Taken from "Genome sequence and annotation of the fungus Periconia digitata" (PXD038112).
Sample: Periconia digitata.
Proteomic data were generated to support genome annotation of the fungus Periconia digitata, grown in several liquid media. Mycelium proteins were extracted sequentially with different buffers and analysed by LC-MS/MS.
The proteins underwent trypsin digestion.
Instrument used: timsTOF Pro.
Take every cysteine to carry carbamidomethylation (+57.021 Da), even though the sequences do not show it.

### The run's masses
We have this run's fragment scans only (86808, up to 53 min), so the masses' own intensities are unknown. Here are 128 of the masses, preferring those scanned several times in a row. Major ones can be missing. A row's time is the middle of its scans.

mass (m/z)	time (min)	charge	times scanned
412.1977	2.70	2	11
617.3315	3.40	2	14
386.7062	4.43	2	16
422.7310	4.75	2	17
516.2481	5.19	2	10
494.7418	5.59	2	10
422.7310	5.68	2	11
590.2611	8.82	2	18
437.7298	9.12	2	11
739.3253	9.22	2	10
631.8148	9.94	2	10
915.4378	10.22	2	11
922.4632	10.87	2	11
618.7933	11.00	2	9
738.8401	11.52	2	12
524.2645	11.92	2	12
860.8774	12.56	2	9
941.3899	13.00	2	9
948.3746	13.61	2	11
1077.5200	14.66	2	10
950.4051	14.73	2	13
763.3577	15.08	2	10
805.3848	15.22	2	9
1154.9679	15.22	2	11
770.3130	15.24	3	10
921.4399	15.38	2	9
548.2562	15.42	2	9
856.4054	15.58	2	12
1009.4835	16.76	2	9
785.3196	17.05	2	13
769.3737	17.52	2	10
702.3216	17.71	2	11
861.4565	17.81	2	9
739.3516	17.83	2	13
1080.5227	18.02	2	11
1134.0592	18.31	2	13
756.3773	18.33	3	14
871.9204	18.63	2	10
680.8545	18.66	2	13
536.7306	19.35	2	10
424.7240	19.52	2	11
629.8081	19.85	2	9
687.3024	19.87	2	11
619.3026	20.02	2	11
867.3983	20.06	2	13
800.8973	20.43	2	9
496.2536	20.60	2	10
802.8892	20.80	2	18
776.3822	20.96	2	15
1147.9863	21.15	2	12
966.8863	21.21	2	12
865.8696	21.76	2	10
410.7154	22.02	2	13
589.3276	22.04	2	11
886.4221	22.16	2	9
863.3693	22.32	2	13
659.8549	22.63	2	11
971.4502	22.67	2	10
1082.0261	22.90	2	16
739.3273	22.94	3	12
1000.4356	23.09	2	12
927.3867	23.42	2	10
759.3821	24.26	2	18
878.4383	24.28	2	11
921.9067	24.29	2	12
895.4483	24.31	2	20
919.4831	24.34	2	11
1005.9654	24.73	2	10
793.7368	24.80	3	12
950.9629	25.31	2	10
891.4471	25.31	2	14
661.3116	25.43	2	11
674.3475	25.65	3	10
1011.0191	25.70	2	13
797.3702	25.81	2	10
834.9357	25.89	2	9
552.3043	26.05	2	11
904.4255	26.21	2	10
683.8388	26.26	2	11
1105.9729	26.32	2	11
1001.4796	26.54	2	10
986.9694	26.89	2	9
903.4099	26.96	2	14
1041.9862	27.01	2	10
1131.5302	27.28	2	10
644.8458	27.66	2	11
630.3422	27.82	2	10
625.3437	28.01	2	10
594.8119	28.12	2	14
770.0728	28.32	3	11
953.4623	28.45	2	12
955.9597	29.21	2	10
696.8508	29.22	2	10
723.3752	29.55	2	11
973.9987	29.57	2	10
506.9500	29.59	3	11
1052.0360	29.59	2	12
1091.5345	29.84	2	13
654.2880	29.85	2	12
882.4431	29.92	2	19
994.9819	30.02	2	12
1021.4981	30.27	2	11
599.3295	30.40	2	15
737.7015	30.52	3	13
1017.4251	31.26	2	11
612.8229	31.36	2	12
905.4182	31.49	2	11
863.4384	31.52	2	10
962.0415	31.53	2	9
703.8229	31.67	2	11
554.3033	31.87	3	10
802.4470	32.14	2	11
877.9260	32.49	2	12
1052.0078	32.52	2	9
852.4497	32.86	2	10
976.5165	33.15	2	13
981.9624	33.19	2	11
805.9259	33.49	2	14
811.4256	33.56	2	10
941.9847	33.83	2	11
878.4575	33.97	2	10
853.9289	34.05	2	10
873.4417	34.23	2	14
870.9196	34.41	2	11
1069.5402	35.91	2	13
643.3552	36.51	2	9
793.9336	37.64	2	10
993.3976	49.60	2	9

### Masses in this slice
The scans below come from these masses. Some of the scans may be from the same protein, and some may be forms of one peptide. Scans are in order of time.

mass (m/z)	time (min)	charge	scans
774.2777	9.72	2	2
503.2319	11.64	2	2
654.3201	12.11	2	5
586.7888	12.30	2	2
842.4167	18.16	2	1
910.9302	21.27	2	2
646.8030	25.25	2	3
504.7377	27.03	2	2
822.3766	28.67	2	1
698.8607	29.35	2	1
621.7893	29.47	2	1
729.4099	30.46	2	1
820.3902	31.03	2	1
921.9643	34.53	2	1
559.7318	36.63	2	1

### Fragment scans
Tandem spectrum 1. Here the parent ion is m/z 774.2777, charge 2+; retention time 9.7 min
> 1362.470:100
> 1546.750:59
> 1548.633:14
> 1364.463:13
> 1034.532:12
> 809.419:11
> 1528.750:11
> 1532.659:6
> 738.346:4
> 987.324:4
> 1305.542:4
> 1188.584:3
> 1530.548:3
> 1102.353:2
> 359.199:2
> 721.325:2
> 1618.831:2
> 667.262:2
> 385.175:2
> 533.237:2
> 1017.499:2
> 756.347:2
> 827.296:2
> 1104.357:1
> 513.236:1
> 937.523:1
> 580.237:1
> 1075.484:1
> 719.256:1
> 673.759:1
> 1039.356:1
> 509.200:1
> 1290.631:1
Interpreted peaks: 509.200 [y4], 580.237 [y5], 667.262 [y6], 827.296 [y7], 987.324 [y8], 1039.356 [b9], 1102.353 [y9], 1362.470 [y11]
Best hit: GQPYDCCSACSDK (99%)
Apparently also in the isolation window: QQQQPQPPQQPSR [z=2] - 359.199 [y3], 513.236 [b4], 738.346 [b6], 809.419 [y7], 1034.532 [y9]

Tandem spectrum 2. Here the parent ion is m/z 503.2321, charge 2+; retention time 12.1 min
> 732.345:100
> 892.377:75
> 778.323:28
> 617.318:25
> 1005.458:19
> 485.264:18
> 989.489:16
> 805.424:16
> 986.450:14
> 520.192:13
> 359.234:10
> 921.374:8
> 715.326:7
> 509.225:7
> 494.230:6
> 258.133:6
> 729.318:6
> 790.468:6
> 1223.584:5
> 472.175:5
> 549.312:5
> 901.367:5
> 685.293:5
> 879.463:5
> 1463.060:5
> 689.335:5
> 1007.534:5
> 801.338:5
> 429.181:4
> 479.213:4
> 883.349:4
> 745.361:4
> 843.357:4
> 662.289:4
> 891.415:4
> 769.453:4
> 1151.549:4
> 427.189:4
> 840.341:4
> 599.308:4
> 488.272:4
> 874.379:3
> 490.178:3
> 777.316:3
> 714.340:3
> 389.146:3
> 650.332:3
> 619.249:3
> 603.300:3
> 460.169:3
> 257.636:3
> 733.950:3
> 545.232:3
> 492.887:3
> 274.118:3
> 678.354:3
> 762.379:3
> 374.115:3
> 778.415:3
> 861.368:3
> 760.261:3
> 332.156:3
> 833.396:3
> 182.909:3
Interpreted peaks: 274.118 [b2], 359.234 [y3], 374.115 [int(DEE)], 389.146 [b3], 488.272 [y4], 494.230 [precursor-H2O 2+], 599.308 [y5-H2O], 617.318 [y5], 714.340 [y6-H2O], 715.326 [y6-NH3], 732.345 [y6], 874.379 [y7-H2O], 892.377 [y7], 1005.458 [precursor]
Best hit: LCDEEIAR (95%)

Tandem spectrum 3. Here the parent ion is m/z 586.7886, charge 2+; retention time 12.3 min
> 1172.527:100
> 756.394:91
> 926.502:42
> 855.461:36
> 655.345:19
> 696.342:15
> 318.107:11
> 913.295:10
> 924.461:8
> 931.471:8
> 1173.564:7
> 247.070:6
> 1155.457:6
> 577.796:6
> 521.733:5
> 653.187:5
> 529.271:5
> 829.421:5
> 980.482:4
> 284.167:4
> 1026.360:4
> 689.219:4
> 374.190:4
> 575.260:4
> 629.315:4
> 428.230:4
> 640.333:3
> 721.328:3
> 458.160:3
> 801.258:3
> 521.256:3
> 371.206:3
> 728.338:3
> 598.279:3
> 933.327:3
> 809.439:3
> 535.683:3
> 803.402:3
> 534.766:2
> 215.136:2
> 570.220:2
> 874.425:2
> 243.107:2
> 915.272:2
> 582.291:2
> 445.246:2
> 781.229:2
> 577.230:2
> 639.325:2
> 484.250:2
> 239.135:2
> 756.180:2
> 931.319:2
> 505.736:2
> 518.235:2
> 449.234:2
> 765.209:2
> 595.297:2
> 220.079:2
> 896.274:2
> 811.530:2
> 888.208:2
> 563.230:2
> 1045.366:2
Interpreted peaks: 247.070 [b2], 284.167 [y2], 318.107 [b3], 371.206 [y3], 428.230 [y8 2+], 518.235 [b5], 529.271 [y10 2+], 575.260 [b6], 577.796 [precursor-H2O 2+], 655.345 [y6], 756.394 [y7], 855.461 [y8], 926.502 [y9]
Best hit: DMAVTGNLSHK (99%)

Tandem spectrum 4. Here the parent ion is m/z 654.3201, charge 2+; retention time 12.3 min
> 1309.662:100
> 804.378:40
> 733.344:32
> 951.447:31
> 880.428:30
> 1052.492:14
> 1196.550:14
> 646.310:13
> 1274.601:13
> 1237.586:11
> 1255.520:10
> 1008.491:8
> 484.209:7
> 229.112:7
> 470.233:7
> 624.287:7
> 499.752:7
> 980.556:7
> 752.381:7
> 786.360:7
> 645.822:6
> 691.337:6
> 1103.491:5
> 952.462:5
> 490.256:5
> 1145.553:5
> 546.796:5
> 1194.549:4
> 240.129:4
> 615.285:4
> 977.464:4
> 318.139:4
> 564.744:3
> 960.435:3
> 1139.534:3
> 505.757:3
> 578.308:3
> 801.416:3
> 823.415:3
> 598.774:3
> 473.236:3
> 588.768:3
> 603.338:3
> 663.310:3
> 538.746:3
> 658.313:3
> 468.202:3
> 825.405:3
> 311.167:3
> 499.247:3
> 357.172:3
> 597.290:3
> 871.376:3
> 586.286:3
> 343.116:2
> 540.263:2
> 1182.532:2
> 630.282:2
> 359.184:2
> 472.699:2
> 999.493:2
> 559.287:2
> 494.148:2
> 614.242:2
Interpreted peaks: 229.112 [b2], 357.172 [b4], 540.263 [y13 2+], 578.308 [y6], 588.768 [y14-H2O 2+], 752.381 [y8], 823.415 [y9], 880.428 [y10], 951.447 [y11], 1008.491 [y12], 1194.549 [y14]
Best hit: LDAGAGASSSSLSGK (90%)
Apparently also in the isolation window: LGSTFANENASAK [z=2] - 490.256 [y5], 691.337 [b7], 733.344 [y7], 804.378 [y8], 1052.492 [y10], 1196.550 [y12]

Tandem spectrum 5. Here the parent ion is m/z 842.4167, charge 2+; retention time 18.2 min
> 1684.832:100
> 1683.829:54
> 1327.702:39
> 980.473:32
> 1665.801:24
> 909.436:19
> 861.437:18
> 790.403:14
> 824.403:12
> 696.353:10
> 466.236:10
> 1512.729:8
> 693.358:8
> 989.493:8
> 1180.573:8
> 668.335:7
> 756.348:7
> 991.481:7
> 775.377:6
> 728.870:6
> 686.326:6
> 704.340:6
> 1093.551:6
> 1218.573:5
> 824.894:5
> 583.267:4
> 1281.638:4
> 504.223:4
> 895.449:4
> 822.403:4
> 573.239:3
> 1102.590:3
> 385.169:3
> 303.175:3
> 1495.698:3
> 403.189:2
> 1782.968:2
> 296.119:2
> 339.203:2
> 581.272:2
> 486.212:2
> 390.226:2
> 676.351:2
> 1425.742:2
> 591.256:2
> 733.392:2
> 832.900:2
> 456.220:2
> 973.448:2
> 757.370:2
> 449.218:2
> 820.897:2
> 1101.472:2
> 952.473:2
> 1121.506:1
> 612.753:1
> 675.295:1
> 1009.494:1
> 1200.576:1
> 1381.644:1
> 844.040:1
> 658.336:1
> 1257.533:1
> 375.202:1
Interpreted peaks: 303.175 [y2], 385.169 [b4-H2O], 466.236 [y3], 486.212 [b5-H2O], 504.223 [b5], 573.239 [b6-H2O], 591.256 [b6], 686.326 [b7-H2O], 693.358 [y5], 704.340 [b7], 757.370 [b8-H2O], 775.377 [b8], 822.403 [y6], 909.436 [y7], 973.448 [b10-H2O], 980.473 [y8], 1093.551 [y9], 1180.573 [y10], 1200.576 [b12-H2O], 1218.573 [b12], 1281.638 [y11], 1381.644 [b13]
Best hit: TATETSLASEQVYQR (90%)
Apparently also in the isolation window: LDEPQLQAGGGSAAATAK [z=2] - 583.267 [b5], 696.353 [b6], 790.403 [y10], 824.403 [b7], 861.437 [y11], 895.449 [b8], 989.493 [y12]

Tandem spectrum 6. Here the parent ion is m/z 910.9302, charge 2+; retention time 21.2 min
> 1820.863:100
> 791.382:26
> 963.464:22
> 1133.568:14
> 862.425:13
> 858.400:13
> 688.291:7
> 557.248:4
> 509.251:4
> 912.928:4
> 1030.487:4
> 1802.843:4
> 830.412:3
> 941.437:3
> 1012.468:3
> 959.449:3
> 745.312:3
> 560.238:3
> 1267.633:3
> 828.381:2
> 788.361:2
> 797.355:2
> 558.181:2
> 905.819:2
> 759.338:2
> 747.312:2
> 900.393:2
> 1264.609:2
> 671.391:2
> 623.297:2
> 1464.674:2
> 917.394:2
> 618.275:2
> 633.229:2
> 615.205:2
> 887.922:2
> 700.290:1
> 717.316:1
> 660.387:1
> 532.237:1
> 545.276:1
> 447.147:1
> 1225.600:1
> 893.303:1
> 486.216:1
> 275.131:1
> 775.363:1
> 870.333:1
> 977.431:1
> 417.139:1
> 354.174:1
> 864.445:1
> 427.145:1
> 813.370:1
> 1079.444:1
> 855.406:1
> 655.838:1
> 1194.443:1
Interpreted peaks: 354.174 [int(APAN)], 447.147 [int(DEAM)], 486.216 [b4], 509.251 [y5], 557.248 [b5], 623.297 [y6], 688.291 [b6], 717.316 [a7], 745.312 [b7], 791.382 [y8], 858.400 [b8], 862.425 [y9], 941.437 [b9-H2O], 959.449 [b9], 963.464 [y10], 1012.468 [b10-H2O], 1030.487 [b10], 1133.568 [y12], 1264.609 [y13], 1464.674 [y15], 1820.863 [precursor]
Best hit: LQDEAMGITAPANTSSSK (99%)

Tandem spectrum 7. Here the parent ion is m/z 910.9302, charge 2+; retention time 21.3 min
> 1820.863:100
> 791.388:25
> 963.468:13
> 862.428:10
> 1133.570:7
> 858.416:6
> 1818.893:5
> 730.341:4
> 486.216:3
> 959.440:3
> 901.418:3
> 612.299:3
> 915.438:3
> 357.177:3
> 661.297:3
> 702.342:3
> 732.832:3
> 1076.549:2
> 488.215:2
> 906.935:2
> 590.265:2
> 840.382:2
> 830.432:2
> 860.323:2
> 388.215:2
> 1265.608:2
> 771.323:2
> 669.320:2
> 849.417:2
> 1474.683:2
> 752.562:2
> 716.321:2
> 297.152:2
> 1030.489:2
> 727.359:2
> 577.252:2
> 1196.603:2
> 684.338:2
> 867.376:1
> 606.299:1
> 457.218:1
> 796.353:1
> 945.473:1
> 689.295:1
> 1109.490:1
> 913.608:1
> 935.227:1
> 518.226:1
The same precursor as scan 6 and at about the same time. The peaks in common include scan 6's b4, b8, b9, b10, y8, y9, y10 and y12.
Interpreted peaks: 357.177 [b3], 486.216 [b4], 791.388 [y8], 840.382 [b8-H2O], 858.416 [b8], 862.428 [y9], 945.473 [y10-H2O], 959.440 [b9], 963.468 [y10], 1030.489 [b10], 1076.549 [y11], 1133.570 [y12], 1820.863 [precursor]
Best hit: LQDEAMGITAPANTSSSK (90%)

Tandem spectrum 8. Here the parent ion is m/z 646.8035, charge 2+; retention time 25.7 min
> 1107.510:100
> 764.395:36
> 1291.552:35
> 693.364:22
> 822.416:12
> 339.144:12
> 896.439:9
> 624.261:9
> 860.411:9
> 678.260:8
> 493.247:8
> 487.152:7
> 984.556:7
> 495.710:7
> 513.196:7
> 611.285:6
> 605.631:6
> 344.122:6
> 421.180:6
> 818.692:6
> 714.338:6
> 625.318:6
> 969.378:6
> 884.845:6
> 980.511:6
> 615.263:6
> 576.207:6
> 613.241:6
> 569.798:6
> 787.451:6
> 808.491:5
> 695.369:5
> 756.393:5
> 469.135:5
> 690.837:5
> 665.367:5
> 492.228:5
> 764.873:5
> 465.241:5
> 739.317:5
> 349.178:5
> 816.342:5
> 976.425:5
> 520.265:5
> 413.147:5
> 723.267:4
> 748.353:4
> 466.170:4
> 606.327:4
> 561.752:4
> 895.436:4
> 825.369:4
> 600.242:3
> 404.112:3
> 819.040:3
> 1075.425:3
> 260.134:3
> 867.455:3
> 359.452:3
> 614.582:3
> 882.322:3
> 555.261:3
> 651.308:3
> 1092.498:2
Interpreted peaks: 344.122 [int(PDM)], 493.247 [y4], 600.242 [b6], 606.327 [y5], 611.285 [y11 2+], 693.364 [y6], 764.395 [y7], 895.436 [y8], 1107.510 [y10]
Best hit: ANPDMASINFGR (99%)

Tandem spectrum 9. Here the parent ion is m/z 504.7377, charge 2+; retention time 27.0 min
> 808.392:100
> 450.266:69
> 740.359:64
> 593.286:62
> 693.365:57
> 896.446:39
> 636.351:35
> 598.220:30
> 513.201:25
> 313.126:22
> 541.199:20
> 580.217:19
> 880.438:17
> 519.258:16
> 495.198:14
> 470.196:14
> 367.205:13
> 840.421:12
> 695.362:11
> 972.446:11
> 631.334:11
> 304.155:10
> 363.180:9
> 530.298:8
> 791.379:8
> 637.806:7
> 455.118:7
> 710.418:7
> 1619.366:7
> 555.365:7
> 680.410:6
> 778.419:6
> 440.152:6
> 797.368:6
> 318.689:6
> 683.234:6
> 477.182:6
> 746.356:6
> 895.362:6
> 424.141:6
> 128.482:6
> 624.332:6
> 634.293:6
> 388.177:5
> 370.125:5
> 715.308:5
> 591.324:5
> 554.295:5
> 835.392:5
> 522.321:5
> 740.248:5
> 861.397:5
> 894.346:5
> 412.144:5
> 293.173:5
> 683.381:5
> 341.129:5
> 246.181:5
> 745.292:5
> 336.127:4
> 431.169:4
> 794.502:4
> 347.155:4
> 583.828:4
Interpreted peaks: 246.181 [y2], 450.266 [y4], 541.199 [b5-H2O], 598.220 [b6-H2O], 636.351 [y5], 693.365 [y6], 745.292 [b7-H2O], 791.379 [y7-NH3], 808.392 [y7]
Best hit: EADGWGFVK (99%)

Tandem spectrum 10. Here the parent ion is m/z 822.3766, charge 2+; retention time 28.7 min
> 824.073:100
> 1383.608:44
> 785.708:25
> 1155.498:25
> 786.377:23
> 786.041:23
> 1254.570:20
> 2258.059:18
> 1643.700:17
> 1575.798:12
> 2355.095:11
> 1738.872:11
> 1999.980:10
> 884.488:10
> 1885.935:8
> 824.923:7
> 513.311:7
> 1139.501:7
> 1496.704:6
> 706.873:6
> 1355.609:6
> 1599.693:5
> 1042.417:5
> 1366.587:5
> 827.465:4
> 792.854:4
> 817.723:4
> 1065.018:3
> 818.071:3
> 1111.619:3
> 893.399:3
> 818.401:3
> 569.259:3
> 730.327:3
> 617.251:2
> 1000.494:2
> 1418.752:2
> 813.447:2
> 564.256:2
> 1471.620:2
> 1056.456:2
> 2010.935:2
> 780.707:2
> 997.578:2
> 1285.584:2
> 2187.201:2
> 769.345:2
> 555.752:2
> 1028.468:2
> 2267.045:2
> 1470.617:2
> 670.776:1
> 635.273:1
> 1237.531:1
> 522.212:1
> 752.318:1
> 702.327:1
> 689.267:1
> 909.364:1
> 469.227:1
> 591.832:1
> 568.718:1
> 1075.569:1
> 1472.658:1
Interpreted peaks: none made
Best hit: unknown

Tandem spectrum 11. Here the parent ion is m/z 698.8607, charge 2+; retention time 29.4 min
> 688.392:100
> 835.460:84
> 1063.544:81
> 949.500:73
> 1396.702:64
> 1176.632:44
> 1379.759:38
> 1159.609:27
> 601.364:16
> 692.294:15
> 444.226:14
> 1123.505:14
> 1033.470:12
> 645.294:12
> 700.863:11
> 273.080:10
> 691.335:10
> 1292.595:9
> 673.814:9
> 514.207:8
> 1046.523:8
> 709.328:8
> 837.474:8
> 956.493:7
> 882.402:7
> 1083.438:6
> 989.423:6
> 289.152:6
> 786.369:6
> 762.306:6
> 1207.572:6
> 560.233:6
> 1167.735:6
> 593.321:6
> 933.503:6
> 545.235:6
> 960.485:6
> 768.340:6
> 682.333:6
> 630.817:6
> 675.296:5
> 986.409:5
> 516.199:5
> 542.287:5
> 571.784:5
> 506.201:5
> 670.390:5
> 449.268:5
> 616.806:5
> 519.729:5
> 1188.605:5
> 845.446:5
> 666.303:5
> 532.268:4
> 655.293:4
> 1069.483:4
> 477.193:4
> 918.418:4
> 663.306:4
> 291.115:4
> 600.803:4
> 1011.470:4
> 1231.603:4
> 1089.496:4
Interpreted peaks: 532.268 [y9 2+], 545.235 [b5-NH3], 601.364 [y5], 670.390 [y6-H2O], 688.392 [y6], 692.294 [b6-NH3], 709.328 [b6], 835.460 [y7], 949.500 [y8], 1046.523 [y9-NH3], 1063.544 [y9], 1159.609 [y10-NH3], 1176.632 [y10], 1396.702 [precursor]
Best hit: GYLNNFSNLQVK (99%)

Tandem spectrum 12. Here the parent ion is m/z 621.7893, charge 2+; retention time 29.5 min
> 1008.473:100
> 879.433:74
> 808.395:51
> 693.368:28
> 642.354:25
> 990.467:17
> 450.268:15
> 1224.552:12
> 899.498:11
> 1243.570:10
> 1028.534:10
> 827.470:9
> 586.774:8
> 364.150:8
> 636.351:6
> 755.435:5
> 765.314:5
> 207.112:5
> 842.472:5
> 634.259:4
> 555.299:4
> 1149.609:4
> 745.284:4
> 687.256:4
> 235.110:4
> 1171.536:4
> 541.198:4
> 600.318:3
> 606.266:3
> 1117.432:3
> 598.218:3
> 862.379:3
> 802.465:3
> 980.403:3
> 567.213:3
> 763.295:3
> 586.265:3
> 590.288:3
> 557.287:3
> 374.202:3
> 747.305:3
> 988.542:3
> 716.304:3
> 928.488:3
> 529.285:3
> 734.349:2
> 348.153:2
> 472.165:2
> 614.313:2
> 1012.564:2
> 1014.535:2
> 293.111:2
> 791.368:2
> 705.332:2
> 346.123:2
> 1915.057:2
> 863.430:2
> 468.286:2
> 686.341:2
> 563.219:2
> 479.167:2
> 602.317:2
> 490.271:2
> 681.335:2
Against scan 9, the neutral mass is about 234.10 Da heavier. Shared peaks include that scan's y4, y5, y6 and y7.
Interpreted peaks: 207.112 [a2], 235.110 [b2], 293.111 [int(YE)], 364.150 [b3], 450.268 [y4], 586.265 [y10 2+], 636.351 [y5], 693.368 [y6], 791.368 [y7-NH3], 808.395 [y7], 879.433 [y8], 990.467 [y9-H2O], 1008.473 [y9], 1171.536 [y10]
Best hit: AYEADGWGFVK (99%)

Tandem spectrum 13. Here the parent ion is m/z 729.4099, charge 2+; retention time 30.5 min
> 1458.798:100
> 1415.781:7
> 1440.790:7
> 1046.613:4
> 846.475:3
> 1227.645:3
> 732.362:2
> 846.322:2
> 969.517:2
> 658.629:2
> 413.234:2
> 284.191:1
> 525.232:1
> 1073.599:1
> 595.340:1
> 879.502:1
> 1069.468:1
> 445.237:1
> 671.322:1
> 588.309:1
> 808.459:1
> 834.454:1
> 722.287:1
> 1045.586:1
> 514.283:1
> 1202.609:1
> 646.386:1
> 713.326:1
Interpreted peaks: 413.234 [b4], 514.283 [b5], 595.340 [b6-H2O], 969.517 [b9], 1045.586 [y10]
Best hit: IAVETVNELATVAK (60%)

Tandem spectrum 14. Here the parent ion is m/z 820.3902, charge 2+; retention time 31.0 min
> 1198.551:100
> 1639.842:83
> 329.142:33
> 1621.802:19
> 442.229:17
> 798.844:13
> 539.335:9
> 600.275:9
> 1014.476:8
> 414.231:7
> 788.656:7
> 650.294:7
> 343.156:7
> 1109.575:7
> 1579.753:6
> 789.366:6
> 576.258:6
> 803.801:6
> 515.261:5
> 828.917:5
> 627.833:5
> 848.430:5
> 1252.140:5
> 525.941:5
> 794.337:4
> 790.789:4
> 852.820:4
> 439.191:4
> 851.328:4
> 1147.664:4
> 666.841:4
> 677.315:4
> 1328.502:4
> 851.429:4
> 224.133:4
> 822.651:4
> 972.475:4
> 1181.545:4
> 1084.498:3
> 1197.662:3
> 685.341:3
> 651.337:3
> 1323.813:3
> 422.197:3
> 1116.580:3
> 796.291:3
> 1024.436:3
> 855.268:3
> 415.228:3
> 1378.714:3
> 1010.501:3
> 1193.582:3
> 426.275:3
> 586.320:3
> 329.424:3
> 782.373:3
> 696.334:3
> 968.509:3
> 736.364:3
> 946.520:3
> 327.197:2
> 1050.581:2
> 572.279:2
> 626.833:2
Interpreted peaks: 329.142 [b4], 414.231 [a5], 442.229 [b5], 789.366 [b8], 851.429 [y7], 1014.476 [y8], 1084.498 [y9-NH3], 1181.545 [y10-NH3], 1198.551 [y10]
Best hit: DVGGIPSYVTYPEDK (90%)

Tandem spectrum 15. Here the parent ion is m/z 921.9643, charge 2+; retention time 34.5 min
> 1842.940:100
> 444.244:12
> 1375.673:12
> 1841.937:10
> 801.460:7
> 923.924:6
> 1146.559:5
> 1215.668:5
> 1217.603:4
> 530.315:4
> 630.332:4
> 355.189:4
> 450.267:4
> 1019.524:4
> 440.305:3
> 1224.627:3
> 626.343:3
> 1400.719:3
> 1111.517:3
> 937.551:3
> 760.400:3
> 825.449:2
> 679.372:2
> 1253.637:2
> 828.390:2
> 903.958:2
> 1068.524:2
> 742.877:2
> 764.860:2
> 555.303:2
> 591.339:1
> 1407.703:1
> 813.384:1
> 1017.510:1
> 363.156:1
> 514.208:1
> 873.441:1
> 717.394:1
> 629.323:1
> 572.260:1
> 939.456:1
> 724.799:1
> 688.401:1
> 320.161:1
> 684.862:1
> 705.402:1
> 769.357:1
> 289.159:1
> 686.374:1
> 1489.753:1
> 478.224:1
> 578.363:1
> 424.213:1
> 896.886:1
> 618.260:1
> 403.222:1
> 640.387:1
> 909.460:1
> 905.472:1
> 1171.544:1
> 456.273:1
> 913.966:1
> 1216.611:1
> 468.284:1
Interpreted peaks: 444.244 [y4], 450.267 [b5-H2O], 468.284 [b5], 555.303 [b6], 626.343 [b7], 679.372 [b8-H2O], 686.374 [y6-H2O], 801.460 [y7], 909.460 [b10-H2O], 1017.510 [y9], 1146.559 [y10], 1217.603 [y11], 1375.673 [y13], 1842.940 [precursor]
Best hit: GPLSISAAETDPIFPAEK (90%)

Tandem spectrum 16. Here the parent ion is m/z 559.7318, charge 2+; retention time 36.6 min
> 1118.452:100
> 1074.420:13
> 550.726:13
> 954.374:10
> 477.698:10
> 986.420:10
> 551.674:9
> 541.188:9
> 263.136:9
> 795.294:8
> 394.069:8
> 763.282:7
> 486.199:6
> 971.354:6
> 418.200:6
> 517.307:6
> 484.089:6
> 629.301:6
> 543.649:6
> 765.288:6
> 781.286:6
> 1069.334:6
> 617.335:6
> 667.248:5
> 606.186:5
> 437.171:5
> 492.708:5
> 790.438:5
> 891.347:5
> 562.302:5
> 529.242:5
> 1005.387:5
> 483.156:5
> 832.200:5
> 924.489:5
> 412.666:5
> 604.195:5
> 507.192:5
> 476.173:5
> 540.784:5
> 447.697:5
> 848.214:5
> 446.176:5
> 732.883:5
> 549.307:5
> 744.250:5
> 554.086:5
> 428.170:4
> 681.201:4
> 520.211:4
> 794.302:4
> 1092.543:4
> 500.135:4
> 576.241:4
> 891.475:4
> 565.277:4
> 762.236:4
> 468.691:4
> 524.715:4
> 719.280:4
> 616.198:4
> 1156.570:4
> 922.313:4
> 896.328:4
Interpreted peaks: none made
Best hit: unidentified

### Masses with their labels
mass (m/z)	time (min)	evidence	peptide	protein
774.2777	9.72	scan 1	GQPYDCCSACSDK	Ubiquitin-like modifier-activating enzyme ATG7 (A0A9W4UGR8)
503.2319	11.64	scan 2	LCDEEIAR	Sds3-like-domain-containing protein (A0A9W4UA50)
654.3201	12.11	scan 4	LDAGAGASSSSLSGK	Mitotic checkpoint regulator, MAD2B-interacting-domain-containing protein (A0A9W4UMB8)
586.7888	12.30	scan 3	DMAVTGNLSHK	DUF3752 domain-containing protein (A0A9W4U6M0)
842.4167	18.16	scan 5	TATETSLASEQVYQR	Sds3-like-domain-containing protein (A0A9W4UA50)
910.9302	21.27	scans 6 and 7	LQDEAMGITAPANTSSSK	DUF3752 domain-containing protein (A0A9W4U6M0)
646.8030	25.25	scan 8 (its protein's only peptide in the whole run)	ANPDMASINFGR	WD40 repeat-like protein (A0A9W4UKB7) (rests on one peptide)
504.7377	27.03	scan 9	EADGWGFVK	Ubiquitin-like modifier-activating enzyme ATG7 (A0A9W4UGR8)
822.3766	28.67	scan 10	unassigned	-
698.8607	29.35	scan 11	GYLNNFSNLQVK	Ubiquitin-like modifier-activating enzyme ATG7 (A0A9W4UGR8)
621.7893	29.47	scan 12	AYEADGWGFVK	Ubiquitin-like modifier-activating enzyme ATG7 (A0A9W4UGR8)
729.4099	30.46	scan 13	IAVETVNELATVAK (uncertain)	Sds3-like-domain-containing protein (A0A9W4UA50), if the peptide is right
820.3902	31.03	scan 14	DVGGIPSYVTYPEDK	Dienelactone hydrolase domain-containing protein (A0A9W4UHQ5)
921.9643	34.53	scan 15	GPLSISAAETDPIFPAEK	Dienelactone hydrolase domain-containing protein (A0A9W4UHQ5)
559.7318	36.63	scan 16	unassigned	-

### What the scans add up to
- Scans 1, 9, 11 and 12: 4 peptides of Ubiquitin-like modifier-activating enzyme ATG7 (PDIGIT_LOCUS8505, A0A9W4UGR8). These scans cover residues 640-664 and 668-678 of its 724 residues.
- Scans 2 and 5: 2 peptides of Sds3-like-domain-containing protein (PDIGIT_LOCUS4648, A0A9W4UA50). These scans cover residues 141-155 and 367-374 of its 781 residues. Scan 13 may belong here too.
- Scans 3, 6 and 7: 2 peptides of DUF3752 domain-containing protein (PDIGIT_LOCUS2356, A0A9W4U6M0). These scans cover residues 213-230 and 286-296 of its 318 residues.
- Scans 14 and 15: 2 peptides of Dienelactone hydrolase domain-containing protein (PDIGIT_LOCUS8602, A0A9W4UHQ5). These scans cover residues 26-40 and 172-189 of its 250 residues.